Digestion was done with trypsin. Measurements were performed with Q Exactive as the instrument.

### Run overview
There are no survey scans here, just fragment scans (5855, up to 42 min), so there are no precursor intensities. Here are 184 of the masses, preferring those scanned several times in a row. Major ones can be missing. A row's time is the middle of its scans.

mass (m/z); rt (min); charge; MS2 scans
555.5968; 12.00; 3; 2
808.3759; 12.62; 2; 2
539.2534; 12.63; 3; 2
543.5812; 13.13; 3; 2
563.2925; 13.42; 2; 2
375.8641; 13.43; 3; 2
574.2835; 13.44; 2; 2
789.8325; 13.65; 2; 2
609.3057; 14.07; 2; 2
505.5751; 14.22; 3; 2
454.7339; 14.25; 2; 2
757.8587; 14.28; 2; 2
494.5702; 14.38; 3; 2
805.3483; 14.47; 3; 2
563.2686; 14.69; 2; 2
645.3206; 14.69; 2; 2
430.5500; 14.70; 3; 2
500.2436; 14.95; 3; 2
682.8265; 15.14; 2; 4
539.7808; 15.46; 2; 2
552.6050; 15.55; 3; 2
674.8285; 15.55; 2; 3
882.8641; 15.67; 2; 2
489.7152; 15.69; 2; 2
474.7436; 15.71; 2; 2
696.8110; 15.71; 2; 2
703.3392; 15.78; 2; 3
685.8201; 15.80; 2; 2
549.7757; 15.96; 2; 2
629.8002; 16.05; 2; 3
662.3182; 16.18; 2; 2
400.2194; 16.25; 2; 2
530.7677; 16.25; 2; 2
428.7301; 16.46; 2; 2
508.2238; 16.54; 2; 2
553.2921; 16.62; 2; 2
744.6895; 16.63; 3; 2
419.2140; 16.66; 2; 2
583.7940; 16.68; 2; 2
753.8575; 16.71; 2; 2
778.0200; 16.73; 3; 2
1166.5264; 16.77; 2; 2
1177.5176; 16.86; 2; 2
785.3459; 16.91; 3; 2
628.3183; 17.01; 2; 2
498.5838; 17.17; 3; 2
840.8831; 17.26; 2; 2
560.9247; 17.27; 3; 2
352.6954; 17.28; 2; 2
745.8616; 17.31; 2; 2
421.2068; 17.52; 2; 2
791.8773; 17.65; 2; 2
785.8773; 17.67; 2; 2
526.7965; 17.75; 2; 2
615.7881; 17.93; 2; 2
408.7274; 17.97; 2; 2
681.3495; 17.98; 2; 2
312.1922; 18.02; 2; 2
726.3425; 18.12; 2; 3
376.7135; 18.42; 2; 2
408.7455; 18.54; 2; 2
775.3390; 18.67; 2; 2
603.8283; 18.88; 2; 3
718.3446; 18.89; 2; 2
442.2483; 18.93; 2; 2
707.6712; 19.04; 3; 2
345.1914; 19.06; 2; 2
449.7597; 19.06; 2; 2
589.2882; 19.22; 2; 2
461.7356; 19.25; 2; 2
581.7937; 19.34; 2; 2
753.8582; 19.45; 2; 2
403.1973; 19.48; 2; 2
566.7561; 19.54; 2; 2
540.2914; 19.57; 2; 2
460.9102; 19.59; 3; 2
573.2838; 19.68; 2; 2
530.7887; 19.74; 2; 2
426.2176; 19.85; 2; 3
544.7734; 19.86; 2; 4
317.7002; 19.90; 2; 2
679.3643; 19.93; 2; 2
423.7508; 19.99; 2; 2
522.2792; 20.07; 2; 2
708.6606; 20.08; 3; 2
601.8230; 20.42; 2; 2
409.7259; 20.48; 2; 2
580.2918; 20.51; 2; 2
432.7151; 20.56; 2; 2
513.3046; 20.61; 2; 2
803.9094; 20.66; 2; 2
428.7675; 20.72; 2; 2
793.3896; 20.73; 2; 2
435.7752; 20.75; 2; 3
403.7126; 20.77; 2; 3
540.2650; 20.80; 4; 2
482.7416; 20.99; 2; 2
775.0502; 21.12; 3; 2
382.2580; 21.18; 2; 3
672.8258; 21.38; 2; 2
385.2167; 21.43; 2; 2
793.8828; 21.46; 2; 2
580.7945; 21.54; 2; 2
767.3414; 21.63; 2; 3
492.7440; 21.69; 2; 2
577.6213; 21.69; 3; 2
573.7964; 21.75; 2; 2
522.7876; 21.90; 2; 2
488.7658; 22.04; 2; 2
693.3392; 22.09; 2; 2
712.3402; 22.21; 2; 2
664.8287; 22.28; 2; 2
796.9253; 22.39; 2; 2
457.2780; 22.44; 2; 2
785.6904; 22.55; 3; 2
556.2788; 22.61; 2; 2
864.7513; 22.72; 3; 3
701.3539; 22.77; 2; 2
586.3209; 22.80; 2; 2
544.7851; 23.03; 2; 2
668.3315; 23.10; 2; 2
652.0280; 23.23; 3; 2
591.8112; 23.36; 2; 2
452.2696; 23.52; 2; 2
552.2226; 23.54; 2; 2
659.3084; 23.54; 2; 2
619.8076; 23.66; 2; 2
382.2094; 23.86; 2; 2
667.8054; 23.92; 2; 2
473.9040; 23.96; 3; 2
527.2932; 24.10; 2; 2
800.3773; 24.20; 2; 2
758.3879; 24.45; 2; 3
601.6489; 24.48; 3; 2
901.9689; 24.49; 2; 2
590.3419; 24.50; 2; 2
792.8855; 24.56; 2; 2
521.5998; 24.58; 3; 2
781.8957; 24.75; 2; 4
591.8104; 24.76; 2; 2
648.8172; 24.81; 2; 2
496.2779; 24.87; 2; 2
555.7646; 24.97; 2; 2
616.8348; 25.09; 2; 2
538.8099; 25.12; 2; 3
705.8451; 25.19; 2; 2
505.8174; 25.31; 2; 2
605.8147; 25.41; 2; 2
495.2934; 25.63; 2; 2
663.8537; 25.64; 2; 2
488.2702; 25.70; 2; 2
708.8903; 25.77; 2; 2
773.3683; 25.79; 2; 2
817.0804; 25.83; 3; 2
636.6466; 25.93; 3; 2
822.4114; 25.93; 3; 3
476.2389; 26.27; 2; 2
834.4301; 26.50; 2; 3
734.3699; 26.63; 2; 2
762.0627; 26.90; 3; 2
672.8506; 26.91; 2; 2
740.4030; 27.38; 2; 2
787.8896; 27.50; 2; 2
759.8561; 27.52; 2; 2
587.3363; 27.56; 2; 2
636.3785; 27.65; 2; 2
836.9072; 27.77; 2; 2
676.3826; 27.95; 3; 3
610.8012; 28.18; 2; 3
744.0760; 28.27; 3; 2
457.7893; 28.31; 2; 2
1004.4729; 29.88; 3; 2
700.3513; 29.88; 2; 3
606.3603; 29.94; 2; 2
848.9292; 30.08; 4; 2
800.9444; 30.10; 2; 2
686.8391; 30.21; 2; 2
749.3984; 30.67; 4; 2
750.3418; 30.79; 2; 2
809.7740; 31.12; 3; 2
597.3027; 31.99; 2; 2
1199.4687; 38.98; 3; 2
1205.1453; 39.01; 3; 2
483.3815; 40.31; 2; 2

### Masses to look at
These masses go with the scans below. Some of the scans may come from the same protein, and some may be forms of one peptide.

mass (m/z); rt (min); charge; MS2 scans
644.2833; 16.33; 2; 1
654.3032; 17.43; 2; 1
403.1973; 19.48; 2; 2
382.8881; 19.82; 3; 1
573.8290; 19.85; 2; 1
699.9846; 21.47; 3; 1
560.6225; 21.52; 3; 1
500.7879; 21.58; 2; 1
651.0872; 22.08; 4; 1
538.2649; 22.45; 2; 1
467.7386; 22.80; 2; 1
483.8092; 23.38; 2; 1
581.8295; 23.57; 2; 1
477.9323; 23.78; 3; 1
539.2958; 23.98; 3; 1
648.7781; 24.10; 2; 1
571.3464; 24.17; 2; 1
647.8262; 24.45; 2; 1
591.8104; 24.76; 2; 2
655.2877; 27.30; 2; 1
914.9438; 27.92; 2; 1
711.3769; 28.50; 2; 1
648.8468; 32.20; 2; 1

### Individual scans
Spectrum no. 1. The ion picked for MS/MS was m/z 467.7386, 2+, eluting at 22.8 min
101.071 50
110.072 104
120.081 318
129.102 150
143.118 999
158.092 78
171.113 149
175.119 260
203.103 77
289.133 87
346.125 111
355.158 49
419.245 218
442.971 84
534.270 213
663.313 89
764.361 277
Peak identities: a2 at 143.118; y6 at 764.361; y1 at 175.119; y3 at 419.245; y4 at 534.270; b2 at 171.113; int(TED) at 346.125; y5 at 663.313; y2-NH3 at 289.133; y1-NH3 at 158.092
Candidates, best first:
  GITEDLMR | 0.99

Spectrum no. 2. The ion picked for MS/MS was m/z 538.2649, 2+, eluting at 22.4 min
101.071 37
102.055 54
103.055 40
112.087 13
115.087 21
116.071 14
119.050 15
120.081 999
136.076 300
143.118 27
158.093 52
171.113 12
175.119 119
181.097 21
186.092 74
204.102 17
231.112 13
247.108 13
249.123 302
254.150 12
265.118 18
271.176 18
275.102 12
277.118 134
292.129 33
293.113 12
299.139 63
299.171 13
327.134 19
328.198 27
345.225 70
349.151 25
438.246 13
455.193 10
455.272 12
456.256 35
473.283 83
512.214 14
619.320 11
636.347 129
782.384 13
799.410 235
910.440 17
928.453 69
Peak identities: Imm-F at 120.081; a2 at 249.123; Imm-Y at 136.076; y6 at 799.410; b2 at 277.118; y5 at 636.347; y1 at 175.119; y4 at 473.283; y3 at 345.225; y7 at 928.453; int(YY-CO) at 299.139; Imm-E at 102.055; y1-NH3 at 158.093; Imm-Q at 101.071; y4-NH3 at 456.256; int(YQ) at 292.129; int(GI-CO) at 143.118; y3-NH3 at 328.198; int(YQG) at 349.151; int(YY) at 327.134; int(EY-CO) at 265.118; y2-NH3 at 271.176; y7-H2O at 910.440; int(YYQG) at 512.214; y6-NH3 at 782.384; Imm-R-NH3 at 112.087; int(QGI) at 299.171; y4-H2O at 455.272; int(EY-H2O) at 275.102; int(GI) at 171.113; int(EY) at 293.113; y5-NH3 at 619.320; int(YYQ) at 455.193
Candidates, best first:
  FEYYQGIR | 0.99

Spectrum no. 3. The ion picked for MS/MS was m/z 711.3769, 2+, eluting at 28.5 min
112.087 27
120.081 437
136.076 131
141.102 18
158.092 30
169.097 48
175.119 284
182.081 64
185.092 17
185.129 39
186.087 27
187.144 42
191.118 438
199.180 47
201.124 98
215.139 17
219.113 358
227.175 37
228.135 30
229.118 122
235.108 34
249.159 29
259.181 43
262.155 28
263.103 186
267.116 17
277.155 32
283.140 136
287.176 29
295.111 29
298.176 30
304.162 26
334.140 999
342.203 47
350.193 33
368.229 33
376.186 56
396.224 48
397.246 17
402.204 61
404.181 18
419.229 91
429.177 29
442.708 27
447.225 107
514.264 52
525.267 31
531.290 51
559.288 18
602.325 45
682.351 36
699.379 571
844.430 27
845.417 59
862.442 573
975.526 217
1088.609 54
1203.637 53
Peak identities: b3 at 334.140; y7 at 862.442; y6 at 699.379; a2 at 191.118; Imm-F at 120.081; b2 at 219.113; y1 at 175.119; y8 at 975.526; int(FD) at 263.103; int(PAN) at 283.140; Imm-Y at 136.076; int(DL) at 229.118; b4 at 447.225; int(DL-CO) at 201.124; a4 at 419.229; y7-NH3 at 845.417; int(FDL) at 376.186; y9 at 1088.609; y10 at 1203.637; y4-NH3 at 514.264; y4 at 531.290; int(PANL) at 396.224; int(PA) at 169.097; int(DLI) at 342.203; int(LI-CO) at 199.180; y5 at 602.325; int(LI) at 227.175; y6-NH3 at 682.351; int(FD-CO) at 235.108; y6(2+) at 350.193; int(IY) at 277.155; int(PANLE) at 525.267; y1-NH3 at 158.092; int(NL) at 228.135; int(IY-CO) at 249.159; Imm-R-NH3 at 112.087; y7-H2O at 844.430; int(AN) at 186.087; y2 at 304.162; int(PA-CO) at 141.102
Candidates, best first:
  AFDLIYPANLER | 0.99

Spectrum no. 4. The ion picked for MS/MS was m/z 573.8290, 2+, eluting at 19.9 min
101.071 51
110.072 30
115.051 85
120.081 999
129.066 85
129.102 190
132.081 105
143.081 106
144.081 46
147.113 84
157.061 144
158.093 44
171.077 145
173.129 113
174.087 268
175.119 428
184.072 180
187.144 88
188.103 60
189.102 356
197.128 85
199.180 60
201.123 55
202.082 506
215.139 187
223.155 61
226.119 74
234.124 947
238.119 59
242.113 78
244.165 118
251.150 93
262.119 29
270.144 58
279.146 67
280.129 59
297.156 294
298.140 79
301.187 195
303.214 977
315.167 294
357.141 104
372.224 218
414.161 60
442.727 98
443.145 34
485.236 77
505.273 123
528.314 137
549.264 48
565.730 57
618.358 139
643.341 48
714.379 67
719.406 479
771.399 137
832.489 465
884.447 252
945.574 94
Peak identities: y2 at 303.214; b2 at 202.082; y6 at 719.406; y7 at 832.489; y1 at 175.119; b3-H2O at 297.156; b3 at 315.167; a2 at 174.087; int(LT) at 215.139; b2-H2O at 184.072; y5 at 618.358; y4 at 505.273; int(SI-CO) at 173.129; y8 at 945.574; int(LT-CO) at 187.144; int(LT-H2O) at 197.128; b3-NH3 at 298.140; int(SI) at 201.123; y1-NH3 at 158.093
Candidates, best first:
  NSILTLSDKR | 0.99

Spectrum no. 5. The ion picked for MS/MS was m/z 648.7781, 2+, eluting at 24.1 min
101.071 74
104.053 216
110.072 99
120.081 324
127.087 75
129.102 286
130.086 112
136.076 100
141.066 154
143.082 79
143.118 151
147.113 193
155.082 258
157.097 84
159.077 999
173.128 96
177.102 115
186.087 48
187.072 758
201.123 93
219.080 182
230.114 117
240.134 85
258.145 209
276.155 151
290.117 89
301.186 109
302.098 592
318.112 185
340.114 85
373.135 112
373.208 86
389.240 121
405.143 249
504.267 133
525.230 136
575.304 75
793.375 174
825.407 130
Peak identities: a2 at 159.077; b2 at 187.072; b3 at 302.098; y1-H2O at 129.102; int(DAMS) at 405.143; Imm-M at 104.053; y2-H2O at 258.145; y1 at 147.113; int(DAM) at 318.112; int(MS) at 219.080; y7 at 793.375; y2 at 276.155; y4 at 504.267; y3 at 389.240; y1-NH3 at 130.086; b4 at 373.135; int(AMS) at 290.117; y5 at 575.304
Candidates, best first:
  DADAMSMADIEK | 0.99

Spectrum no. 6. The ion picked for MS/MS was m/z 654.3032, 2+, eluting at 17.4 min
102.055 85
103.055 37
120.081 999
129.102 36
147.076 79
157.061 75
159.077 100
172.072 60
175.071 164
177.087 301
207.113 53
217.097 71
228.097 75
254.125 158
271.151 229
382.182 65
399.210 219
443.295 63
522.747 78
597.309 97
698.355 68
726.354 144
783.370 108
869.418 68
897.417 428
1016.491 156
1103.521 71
Peak identities: Imm-F at 120.081; b8 at 897.417; y2 at 177.087; b2 at 271.151; b3 at 399.210; int(SS) at 175.071; b2-NH3 at 254.125; b6 at 726.354; b7 at 783.370; y2-H2O at 159.077; b5 at 597.309; Imm-E at 102.055; int(SS-CO) at 147.076; b9(2+) at 522.747; int(SS-H2O) at 157.061; a6 at 698.355; a8 at 869.418; b3-NH3 at 382.182; int(GN) at 172.072
Candidates, best first:
  NRQPTEGNFSSA | 0.99

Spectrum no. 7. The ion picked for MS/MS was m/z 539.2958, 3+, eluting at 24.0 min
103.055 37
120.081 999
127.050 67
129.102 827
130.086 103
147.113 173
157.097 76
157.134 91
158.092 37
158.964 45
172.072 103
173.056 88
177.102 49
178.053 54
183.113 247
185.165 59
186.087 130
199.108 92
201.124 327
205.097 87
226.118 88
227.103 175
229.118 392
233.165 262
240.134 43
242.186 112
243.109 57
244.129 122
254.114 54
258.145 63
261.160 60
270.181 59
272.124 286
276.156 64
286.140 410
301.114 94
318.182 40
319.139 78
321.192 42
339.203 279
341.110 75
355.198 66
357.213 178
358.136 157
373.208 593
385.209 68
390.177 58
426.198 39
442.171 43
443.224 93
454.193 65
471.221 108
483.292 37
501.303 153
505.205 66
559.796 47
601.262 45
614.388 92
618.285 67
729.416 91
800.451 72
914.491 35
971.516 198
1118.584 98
Peak identities: Imm-F at 120.081; y1-H2O at 129.102; y3 at 373.208; b3 at 286.140; b2 at 229.118; a2 at 201.124; int(DGV) at 272.124; int(IF-CO) at 233.165; y9 at 971.516; a4 at 357.213; int(PE) at 227.103; y1 at 147.113; int(GNAD) at 358.136; y4 at 501.303; int(NA) at 186.087; int(LK) at 242.186; int(GN) at 172.072; y1-NH3 at 130.086; y10 at 1118.584; int(NAD) at 301.114; int(PE-CO) at 199.108; y5 at 614.388; y6 at 729.416; int(DG) at 173.056; int(FG) at 205.097; int(FGN) at 319.139; int(GV) at 157.097; y7 at 800.451; b4 at 385.209; y3-H2O at 355.198; y2 at 276.156; a3 at 258.145; int(IF) at 261.160; int(GVI) at 270.181; int(FGNA) at 390.177; int(GNA) at 243.109; int(FG-CO) at 177.102; y10(2+) at 559.796; int(IFG) at 318.182; y4-H2O at 483.292; int(NA-CO) at 158.092; y8 at 914.491
Candidates, best first:
  LDGVIFGNADLKPEK | 0.99

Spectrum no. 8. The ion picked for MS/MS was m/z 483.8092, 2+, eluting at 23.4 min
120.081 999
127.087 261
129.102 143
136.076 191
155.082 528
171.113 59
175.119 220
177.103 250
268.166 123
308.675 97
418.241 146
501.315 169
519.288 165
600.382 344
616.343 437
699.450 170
Peak identities: b2 at 155.082; y5 at 600.382; a2 at 127.087; y1 at 175.119; y6 at 699.450; y4 at 501.315; b3 at 268.166
Candidates, best first:
  GPLVVIVNR | 0.99

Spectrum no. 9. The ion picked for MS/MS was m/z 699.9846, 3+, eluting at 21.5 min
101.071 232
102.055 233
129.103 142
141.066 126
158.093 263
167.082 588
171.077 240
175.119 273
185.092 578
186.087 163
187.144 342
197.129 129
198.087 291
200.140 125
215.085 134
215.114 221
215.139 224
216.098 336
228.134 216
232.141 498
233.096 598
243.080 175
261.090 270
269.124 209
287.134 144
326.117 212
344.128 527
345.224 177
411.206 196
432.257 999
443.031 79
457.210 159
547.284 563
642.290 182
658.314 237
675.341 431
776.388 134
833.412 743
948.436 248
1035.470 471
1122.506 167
Peak identities: y4 at 432.257; y8 at 833.412; a2 at 233.096; y5 at 547.284; b3-H2O at 344.128; y2 at 232.141; y10 at 1035.470; y6 at 675.341; int(TL-CO) at 187.144; int(TN) at 216.098; int(TN-H2O) at 198.087; y1 at 175.119; b2 at 261.090; y1-NH3 at 158.093; y9 at 948.436; y6-NH3 at 658.314; a1 at 102.055; Imm-Q at 101.071; int(TL) at 215.139; y2-NH3 at 215.114; int(LN) at 228.134; int(NAT-H2O) at 269.124; b6-H2O at 642.290; y3 at 345.224; b2-H2O at 243.080; y11 at 1122.506; int(NA) at 186.087; b4-H2O at 457.210; int(NAT) at 287.134; y7 at 776.388; int(TL-H2O) at 197.129; int(LN-CO) at 200.140
Candidates, best first:
  EMTLNATNTSSDGTQDSIGR | 0.99

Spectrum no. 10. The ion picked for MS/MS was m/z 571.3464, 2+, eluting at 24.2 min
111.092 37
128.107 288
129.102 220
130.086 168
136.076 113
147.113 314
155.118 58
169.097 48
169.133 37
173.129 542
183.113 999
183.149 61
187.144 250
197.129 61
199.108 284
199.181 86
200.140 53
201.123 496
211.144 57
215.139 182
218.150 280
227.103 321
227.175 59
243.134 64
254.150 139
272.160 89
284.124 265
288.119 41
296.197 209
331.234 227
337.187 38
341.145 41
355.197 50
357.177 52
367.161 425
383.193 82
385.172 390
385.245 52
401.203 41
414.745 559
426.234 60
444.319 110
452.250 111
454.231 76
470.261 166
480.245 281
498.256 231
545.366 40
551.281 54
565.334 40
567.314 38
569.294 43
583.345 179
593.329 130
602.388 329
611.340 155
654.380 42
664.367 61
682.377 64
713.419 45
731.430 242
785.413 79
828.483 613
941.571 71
Peak identities: b2-H2O at 183.113; y8 at 828.483; y8(2+) at 414.745; a2 at 173.129; b2 at 201.123; int(PEGT) at 385.172; y6 at 602.388; int(PE) at 227.103; y1 at 147.113; int(PE-CO) at 199.108; y2 at 218.150; int(PEG) at 284.124; int(TL-CO) at 187.144; y7 at 731.430; int(PEGTI) at 498.256; y3 at 331.234; y1-H2O at 129.102; b3-H2O at 296.197; int(TL) at 215.139; y1-NH3 at 130.086; int(PEGTIL) at 611.340; int(GTI-H2O) at 254.150; y4 at 444.319; int(GTI) at 272.160; int(IL-CO) at 199.181; y9 at 941.571; int(LP-CO) at 183.149; int(TL-H2O) at 197.129; int(IL) at 227.175; int(LP) at 211.144; y2-H2O at 200.140; int(GTIL) at 385.245; y7-H2O at 713.419; int(EGTI) at 401.203; int(EGT) at 288.119; y5 at 545.366
Candidates, best first:
  VTLPEGTILAK | 0.99

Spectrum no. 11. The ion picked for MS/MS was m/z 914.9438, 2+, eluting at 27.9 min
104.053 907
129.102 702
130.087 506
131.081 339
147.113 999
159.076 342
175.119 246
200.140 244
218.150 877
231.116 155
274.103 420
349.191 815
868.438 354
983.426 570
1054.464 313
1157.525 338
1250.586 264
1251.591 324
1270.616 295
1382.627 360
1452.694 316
Peak identities: y1 at 147.113; Imm-M at 104.053; y2 at 218.150; y3 at 349.191; y1-H2O at 129.102; b10 at 983.426; y1-NH3 at 130.087; b3 at 274.103; b2 at 159.076; a2 at 131.081; y11 at 1157.525; b13+i at 1251.591; b11 at 1054.464; y12 at 1270.616; b13 at 1250.586; y2-H2O at 200.140; int(VM) at 231.116
Candidates, best first:
  SADATLLSSDAPVMVMAK and a sodium ion in place of a proton (+21.982 Da), position not fixed by the fragments | 0.90

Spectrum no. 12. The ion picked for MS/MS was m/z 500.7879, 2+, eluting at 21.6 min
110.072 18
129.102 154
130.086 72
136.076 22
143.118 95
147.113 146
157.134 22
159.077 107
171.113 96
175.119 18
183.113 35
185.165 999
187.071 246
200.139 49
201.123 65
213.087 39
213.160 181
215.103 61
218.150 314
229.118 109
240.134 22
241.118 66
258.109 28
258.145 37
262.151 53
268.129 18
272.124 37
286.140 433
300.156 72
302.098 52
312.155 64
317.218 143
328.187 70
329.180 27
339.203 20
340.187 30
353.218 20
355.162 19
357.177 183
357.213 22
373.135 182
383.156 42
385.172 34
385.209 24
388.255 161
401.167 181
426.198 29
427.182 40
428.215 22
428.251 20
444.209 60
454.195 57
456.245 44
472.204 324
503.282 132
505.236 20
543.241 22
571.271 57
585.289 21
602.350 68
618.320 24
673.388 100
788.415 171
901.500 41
Peak identities: a2 at 185.165; int(DAV) at 286.140; y2 at 218.150; int(DA) at 187.071; int(AVDA) at 357.177; int(DAVD) at 401.167; b2 at 213.160; y8 at 788.415; y4 at 388.255; y1-H2O at 129.102; y1 at 147.113; y3 at 317.218; y5 at 503.282; int(LD) at 229.118; int(DA-CO) at 159.077; y7 at 673.388; int(AV) at 171.113; int(AV-CO) at 143.118; int(LDA) at 300.156; y1-NH3 at 130.086; b3 at 328.187; y6 at 602.350; y2-NH3 at 201.123; int(VD) at 215.103; y2-H2O at 200.139; y9 at 901.500; int(VDAV) at 385.209
Candidates, best first:
  VLDAVDAVAK | 0.99

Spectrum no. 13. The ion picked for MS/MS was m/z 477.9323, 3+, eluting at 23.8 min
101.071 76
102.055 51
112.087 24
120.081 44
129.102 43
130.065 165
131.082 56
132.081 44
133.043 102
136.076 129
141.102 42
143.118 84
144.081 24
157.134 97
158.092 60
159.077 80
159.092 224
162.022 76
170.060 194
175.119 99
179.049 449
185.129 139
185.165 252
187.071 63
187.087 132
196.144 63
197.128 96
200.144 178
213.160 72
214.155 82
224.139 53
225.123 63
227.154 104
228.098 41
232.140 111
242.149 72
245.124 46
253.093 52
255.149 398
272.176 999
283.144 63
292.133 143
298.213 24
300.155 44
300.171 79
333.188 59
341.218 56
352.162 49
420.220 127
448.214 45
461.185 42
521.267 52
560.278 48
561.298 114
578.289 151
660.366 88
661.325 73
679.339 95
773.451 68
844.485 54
Peak identities: a2 at 185.165; y6 at 578.289; y4 at 420.220; y1 at 175.119; y7 at 679.339; Imm-Q at 101.071; y7-H2O at 661.325; b2 at 213.160; y1-NH3 at 158.092; y3 at 333.188; b3 at 341.218; y5 at 521.267; Imm-E at 102.055; y6-H2O at 560.278; y2-NH3 at 245.124; Imm-R-NH3 at 112.087
Candidates, best first:
  VIQLEGITGTSASR | 0.99

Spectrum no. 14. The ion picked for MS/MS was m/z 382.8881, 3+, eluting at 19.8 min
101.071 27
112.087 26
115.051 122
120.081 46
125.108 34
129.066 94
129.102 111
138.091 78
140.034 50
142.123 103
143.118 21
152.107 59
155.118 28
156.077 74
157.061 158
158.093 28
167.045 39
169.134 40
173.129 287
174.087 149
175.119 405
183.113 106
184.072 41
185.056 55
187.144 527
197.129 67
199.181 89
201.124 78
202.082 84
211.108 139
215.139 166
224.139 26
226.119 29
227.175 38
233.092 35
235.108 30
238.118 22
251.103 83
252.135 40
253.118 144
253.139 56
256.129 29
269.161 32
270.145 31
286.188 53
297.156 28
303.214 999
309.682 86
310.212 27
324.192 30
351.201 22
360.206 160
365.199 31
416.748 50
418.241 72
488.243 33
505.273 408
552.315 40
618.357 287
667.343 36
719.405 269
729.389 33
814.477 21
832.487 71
The same neutral mass as scan 4, in a different charge state and at about the same time. Recurring here: that scan's b2, y1, y2, y4, y5, y6 and y7.
Peak identities: y2 at 303.214; int(LT-CO) at 187.144; y4 at 505.273; y1 at 175.119; int(SI-CO) at 173.129; y5 at 618.357; y6 at 719.405; int(LT) at 215.139; y6(2+) at 360.206; a2 at 174.087; int(SI-H2O) at 183.113; int(IL-CO) at 199.181; y5(2+) at 309.682; b2 at 202.082; int(SI) at 201.124; y3 at 418.241; y7 at 832.487; int(LT-H2O) at 197.129; y4(2+) at 253.139; b2-NH3 at 185.056; y2-NH3 at 286.188; y7(2+) at 416.748; b2-H2O at 184.072; int(IL) at 227.175; y4-NH3 at 488.243; b3-H2O at 297.156; y1-NH3 at 158.093; Imm-R-NH3 at 112.087; y6-H2O(2+) at 351.201; y7-H2O at 814.477
Candidates, best first:
  NSILTLSDKR | 0.99

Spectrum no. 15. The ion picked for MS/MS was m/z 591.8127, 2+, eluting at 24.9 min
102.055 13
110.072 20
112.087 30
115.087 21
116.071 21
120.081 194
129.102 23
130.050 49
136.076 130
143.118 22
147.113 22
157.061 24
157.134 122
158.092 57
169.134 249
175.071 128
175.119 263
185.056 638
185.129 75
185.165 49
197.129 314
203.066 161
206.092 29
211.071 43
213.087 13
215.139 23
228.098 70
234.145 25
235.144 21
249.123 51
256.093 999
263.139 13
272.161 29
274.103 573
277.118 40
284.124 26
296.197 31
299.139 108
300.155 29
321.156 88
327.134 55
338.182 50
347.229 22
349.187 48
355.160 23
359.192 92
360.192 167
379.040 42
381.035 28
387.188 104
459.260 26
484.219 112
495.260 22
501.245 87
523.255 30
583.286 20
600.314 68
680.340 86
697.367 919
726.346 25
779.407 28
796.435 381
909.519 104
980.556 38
Peak identities: b3-H2O at 256.093; y5 at 697.367; b2-H2O at 185.056; b3 at 274.103; y6 at 796.435; int(VP) at 197.129; y1 at 175.119; int(VP-CO) at 169.134; int(PVY) at 360.192; b2 at 203.066; Imm-Y at 136.076; a2 at 175.071; int(AI-CO) at 157.134; y3-NH3 at 484.219; int(YY-CO) at 299.139; y7 at 909.519; b4 at 387.188; a4 at 359.192; y2-NH3 at 321.156; y3 at 501.245; y5-NH3 at 680.340; int(AI) at 185.129; y4 at 600.314; y1-NH3 at 158.092; int(YY) at 327.134; y2 at 338.182; y5(2+) at 349.187; y8 at 980.556; int(VPV) at 296.197; Imm-R-NH3 at 112.087; int(PVYY) at 523.255; int(SAI) at 272.161; y6-NH3 at 779.407; int(VPVY) at 459.260; int(VY-CO) at 235.144; y4-NH3 at 583.286; int(VY) at 263.139
Candidates, best first:
  DSAIVPVYYR | 0.99

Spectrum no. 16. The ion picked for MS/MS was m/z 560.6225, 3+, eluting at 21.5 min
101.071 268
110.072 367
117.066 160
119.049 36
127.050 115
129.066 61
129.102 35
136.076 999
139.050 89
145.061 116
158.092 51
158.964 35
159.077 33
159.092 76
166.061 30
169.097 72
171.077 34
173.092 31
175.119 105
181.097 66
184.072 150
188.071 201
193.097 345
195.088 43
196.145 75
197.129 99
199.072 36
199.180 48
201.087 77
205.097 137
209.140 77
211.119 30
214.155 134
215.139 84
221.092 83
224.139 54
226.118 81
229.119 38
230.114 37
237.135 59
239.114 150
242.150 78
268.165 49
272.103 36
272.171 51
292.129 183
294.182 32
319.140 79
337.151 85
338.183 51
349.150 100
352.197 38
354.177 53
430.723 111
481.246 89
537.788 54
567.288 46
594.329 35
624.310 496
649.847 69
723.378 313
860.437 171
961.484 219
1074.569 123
Peak identities: Imm-Y at 136.076; y5 at 624.310; Imm-H at 110.072; int(GY-CO) at 193.097; y6 at 723.378; Imm-Q at 101.071; y8 at 961.484; int(YQ) at 292.129; y7 at 860.437; a2 at 117.066; int(TH) at 239.114; b3-H2O at 184.072; int(QI-CO) at 214.155; y9 at 1074.569; b2 at 145.061; b2-H2O at 127.050; y7(2+) at 430.723; y1 at 175.119; int(GYQ) at 349.150; int(IT-H2O) at 197.129; y8(2+) at 481.246; int(IT) at 215.139; int(GY) at 221.092; int(QI) at 242.150; int(HV-CO) at 209.140; y11-NH3(2+) at 649.847; int(HV) at 237.135; y9(2+) at 537.788; y1-NH3 at 158.092; int(THV) at 338.183; y4 at 567.288; int(ITH) at 352.197; int(QT) at 230.114; y10(2+) at 594.329; int(TH-CO) at 211.119
Candidates, best first:
  GSGYQIITHVGYQTR | 0.99

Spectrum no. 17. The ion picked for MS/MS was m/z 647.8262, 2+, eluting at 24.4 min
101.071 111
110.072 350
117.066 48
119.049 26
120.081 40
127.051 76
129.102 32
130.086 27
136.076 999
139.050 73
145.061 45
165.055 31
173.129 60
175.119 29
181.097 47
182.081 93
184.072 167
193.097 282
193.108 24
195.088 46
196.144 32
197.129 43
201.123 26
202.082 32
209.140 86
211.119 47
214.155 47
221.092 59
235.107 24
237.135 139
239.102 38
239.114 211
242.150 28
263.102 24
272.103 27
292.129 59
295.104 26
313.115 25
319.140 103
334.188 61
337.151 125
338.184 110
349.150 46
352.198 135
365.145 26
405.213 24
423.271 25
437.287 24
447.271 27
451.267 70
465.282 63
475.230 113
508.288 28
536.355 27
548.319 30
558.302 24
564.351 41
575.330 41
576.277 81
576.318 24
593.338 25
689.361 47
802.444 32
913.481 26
Compared with scan 16, the neutral mass is about 385.21 Da lighter. The peaks in common include scan 16's b2. Shifted by that mass: scan 16's y4 to 182.081 (y1 here), y5 to 239.102 (y2 here), y7 to 475.230 (y4 here), y8 to 576.277 (y5 here), y9 to 689.361 (y6 here).
Peak identities: Imm-Y at 136.076; Imm-H at 110.072; int(TH) at 239.114; b3-H2O at 184.072; int(HV) at 237.135; int(ITH) at 352.198; a4 at 337.151; y4 at 475.230; Imm-Q at 101.071; int(THV) at 338.184; y1 at 182.081; int(HV-CO) at 209.140; y5 at 576.277; b2-H2O at 127.051; int(ITHV) at 451.267; int(IITH) at 465.282; int(ITH-H2O) at 334.188; y2-H2O at 221.092; int(YQ) at 292.129; a2 at 117.066; y6 at 689.361; int(QI-CO) at 214.155; int(TH-CO) at 211.119; int(GYQ) at 349.150; b2 at 145.061; y2 at 239.102; y7 at 802.444; b3 at 202.082; int(QI) at 242.150; y8-NH3 at 913.481; b4 at 365.145; int(YQI) at 405.213
Candidates, best first:
  GSGYQIITHVGY | 0.99

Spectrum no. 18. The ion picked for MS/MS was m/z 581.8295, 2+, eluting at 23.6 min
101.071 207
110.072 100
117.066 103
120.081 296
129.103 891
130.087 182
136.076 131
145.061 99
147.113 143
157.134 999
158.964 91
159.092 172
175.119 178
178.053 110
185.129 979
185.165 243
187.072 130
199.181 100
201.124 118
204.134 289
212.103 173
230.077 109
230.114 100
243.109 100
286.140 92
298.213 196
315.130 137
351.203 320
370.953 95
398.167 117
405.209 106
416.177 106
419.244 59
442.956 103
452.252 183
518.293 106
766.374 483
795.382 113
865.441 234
Peak identities: a2 at 157.134; b2 at 185.129; y1-H2O at 129.103; y7 at 766.374; y3 at 351.203; Imm-F at 120.081; y2 at 204.134; y8 at 865.441; Imm-Q at 101.071; b3 at 298.213; y4 at 452.252; y1-NH3 at 130.087; int(QT-H2O) at 212.103; y1 at 147.113; int(GEQ) at 315.130; int(GE) at 187.072; int(GEQT) at 416.177; int(QT) at 230.114; int(VGE) at 286.140
Candidates, best first:
  ALIVGEQTFGK | 0.99

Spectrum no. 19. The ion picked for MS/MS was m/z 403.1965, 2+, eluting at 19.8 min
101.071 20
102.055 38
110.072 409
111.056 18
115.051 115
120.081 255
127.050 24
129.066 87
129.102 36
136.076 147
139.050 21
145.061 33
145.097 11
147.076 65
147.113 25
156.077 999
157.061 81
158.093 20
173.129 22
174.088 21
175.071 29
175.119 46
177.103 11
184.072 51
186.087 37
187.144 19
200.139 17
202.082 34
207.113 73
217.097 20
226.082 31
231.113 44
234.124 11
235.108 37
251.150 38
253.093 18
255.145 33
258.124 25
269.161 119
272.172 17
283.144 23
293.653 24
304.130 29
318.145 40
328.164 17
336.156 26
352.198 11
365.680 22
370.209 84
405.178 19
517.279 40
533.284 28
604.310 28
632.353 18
Peak identities: y1 at 156.077; Imm-H at 110.072; Imm-F at 120.081; y2 at 269.161; b2 at 115.051; y3 at 370.209; int(SS-H2O) at 157.061; int(SF-CO) at 207.113; int(SS-CO) at 147.076; b3-H2O at 184.072; y4 at 517.279; int(SFT-H2O) at 318.145; y2-H2O at 251.150; int(SF) at 235.108; b3 at 202.082; int(GS) at 145.061; int(SS) at 175.071; y5 at 604.310; int(SFT) at 336.156; int(GS-H2O) at 127.050; y5-H2O(2+) at 293.653; y7-H2O(2+) at 365.680; a3 at 174.088; int(SF-H2O) at 217.097; y3-H2O at 352.198
Candidates, best first:
  GGSSFTLH | 0.99

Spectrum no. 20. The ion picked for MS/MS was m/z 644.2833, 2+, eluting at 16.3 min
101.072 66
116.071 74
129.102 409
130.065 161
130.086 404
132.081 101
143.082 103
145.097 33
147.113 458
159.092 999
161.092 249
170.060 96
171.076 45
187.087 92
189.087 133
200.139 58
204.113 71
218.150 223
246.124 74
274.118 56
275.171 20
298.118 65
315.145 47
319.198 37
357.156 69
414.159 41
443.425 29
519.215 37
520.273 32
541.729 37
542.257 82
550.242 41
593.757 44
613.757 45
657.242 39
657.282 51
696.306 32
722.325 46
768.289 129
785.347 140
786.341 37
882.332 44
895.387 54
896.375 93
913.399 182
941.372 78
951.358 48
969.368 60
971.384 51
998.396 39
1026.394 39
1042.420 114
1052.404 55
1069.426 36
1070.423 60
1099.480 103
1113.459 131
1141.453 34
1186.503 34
Peak identities: Imm-W at 159.092; y1 at 147.113; y1-H2O at 129.102; y1-NH3 at 130.086; a2 at 161.092; y2 at 218.150; y8 at 913.399; y7 at 785.347; b2 at 189.087; a10 at 1113.459; b6 at 768.289; a9 at 1042.420; y9 at 1099.480; y8-NH3 at 896.375; a8 at 941.372; int(SW-CO) at 246.124; b3-H2O at 357.156; Imm-Q at 101.072; b8 at 969.368; b9 at 1070.423; y2-H2O at 200.139; int(SW) at 274.118; b9-H2O at 1052.404; y8-H2O at 895.387; y6 at 657.282; b8-H2O at 951.358; int(WQ) at 315.145; b2-H2O at 171.076; y10(2+) at 593.757; b7 at 882.332; y9(2+) at 550.242; y3 at 319.198; y9-NH3(2+) at 541.729; b10 at 1141.453; y10 at 1186.503; y5 at 520.273
Candidates, best first:
  TSWQQDNSTAK plus a sodium ion in place of a proton (+21.982 Da), site not determined | 0.90

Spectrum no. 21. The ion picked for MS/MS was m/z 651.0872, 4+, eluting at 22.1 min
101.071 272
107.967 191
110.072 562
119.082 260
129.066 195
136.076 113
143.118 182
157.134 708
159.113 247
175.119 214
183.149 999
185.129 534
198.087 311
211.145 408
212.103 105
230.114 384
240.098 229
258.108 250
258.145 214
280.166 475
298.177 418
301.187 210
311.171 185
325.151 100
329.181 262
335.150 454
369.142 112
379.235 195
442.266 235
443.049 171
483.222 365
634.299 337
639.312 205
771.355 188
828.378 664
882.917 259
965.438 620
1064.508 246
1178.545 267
Peak identities: int(LP-CO) at 183.149; a2 at 157.134; y7 at 828.378; y8 at 965.438; Imm-H at 110.072; b2 at 185.129; int(PLS-H2O) at 280.166; y2 at 335.150; int(PLS) at 298.177; int(LP) at 211.145; int(TQ) at 230.114; y8(2+) at 483.222; y5 at 634.299; Imm-Q at 101.071; y10 at 1178.545; b4 at 329.181; int(QE) at 258.108; y9 at 1064.508; b5 at 442.266; int(QE-H2O) at 240.098; y1 at 175.119; int(SGL) at 258.145; a4 at 301.187; y11(2+) at 639.312; y6 at 771.355; b4-H2O at 311.171; int(TQ-H2O) at 212.103
Candidates, best first:
  IASGLPLSVTQEQVNVHGHAVEC[Carbamidomethyl]R | 0.99

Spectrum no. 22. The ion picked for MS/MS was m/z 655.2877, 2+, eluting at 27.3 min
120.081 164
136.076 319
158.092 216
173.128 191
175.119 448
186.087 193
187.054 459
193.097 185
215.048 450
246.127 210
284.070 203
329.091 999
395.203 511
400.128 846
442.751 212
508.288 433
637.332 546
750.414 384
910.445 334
Peak identities: b3 at 329.091; b4 at 400.128; y5 at 637.332; y3 at 395.203; a2 at 187.054; b2 at 215.048; y1 at 175.119; y4 at 508.288; y6 at 750.414; y7 at 910.445; Imm-Y at 136.076; y1-NH3 at 158.092; int(AN) at 186.087
Candidates, best first:
  C[Pyro-carbamidomethyl]ANAC[Carbamidomethyl]IEIGYR | 0.75

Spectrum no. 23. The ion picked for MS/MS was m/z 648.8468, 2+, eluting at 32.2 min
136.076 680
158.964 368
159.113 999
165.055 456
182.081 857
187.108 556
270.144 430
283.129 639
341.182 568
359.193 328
Peak identities: a2 at 159.113; y1 at 182.081; Imm-Y at 136.076; y2 at 283.129; b4-H2O at 341.182; b2 at 187.108; b3-H2O at 270.144; b4 at 359.193
Candidates, best first:
  SVTAIVWTGVTY | 0.90

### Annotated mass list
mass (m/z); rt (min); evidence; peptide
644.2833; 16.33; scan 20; TSWQQDNSTAK with a sodium ion in place of a proton (+21.982 Da) (unlocalised)
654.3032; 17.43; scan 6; NRQPTEGNFSSA
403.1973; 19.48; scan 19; GGSSFTLH
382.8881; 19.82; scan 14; NSILTLSDKR
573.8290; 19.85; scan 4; NSILTLSDKR
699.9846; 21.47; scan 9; EMTLNATNTSSDGTQDSIGR
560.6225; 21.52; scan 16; GSGYQIITHVGYQTR
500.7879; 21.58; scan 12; VLDAVDAVAK
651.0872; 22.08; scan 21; IASGLPLSVTQEQVNVHGHAVEC[Carbamidomethyl]R
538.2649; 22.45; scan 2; FEYYQGIR
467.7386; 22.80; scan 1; GITEDLMR
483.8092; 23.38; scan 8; GPLVVIVNR
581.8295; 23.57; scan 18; ALIVGEQTFGK
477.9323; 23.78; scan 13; VIQLEGITGTSASR
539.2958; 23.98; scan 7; LDGVIFGNADLKPEK
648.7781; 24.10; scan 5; DADAMSMADIEK
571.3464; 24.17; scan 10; VTLPEGTILAK
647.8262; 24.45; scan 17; GSGYQIITHVGY
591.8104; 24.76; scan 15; DSAIVPVYYR
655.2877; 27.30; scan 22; C[Pyro-carbamidomethyl]ANAC[Carbamidomethyl]IEIGYR (uncertain)
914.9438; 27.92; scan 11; SADATLLSSDAPVMVMAK and a sodium ion in place of a proton (+21.982 Da), position not fixed by the fragments
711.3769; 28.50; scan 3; AFDLIYPANLER
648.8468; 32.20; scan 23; SVTAIVWTGVTY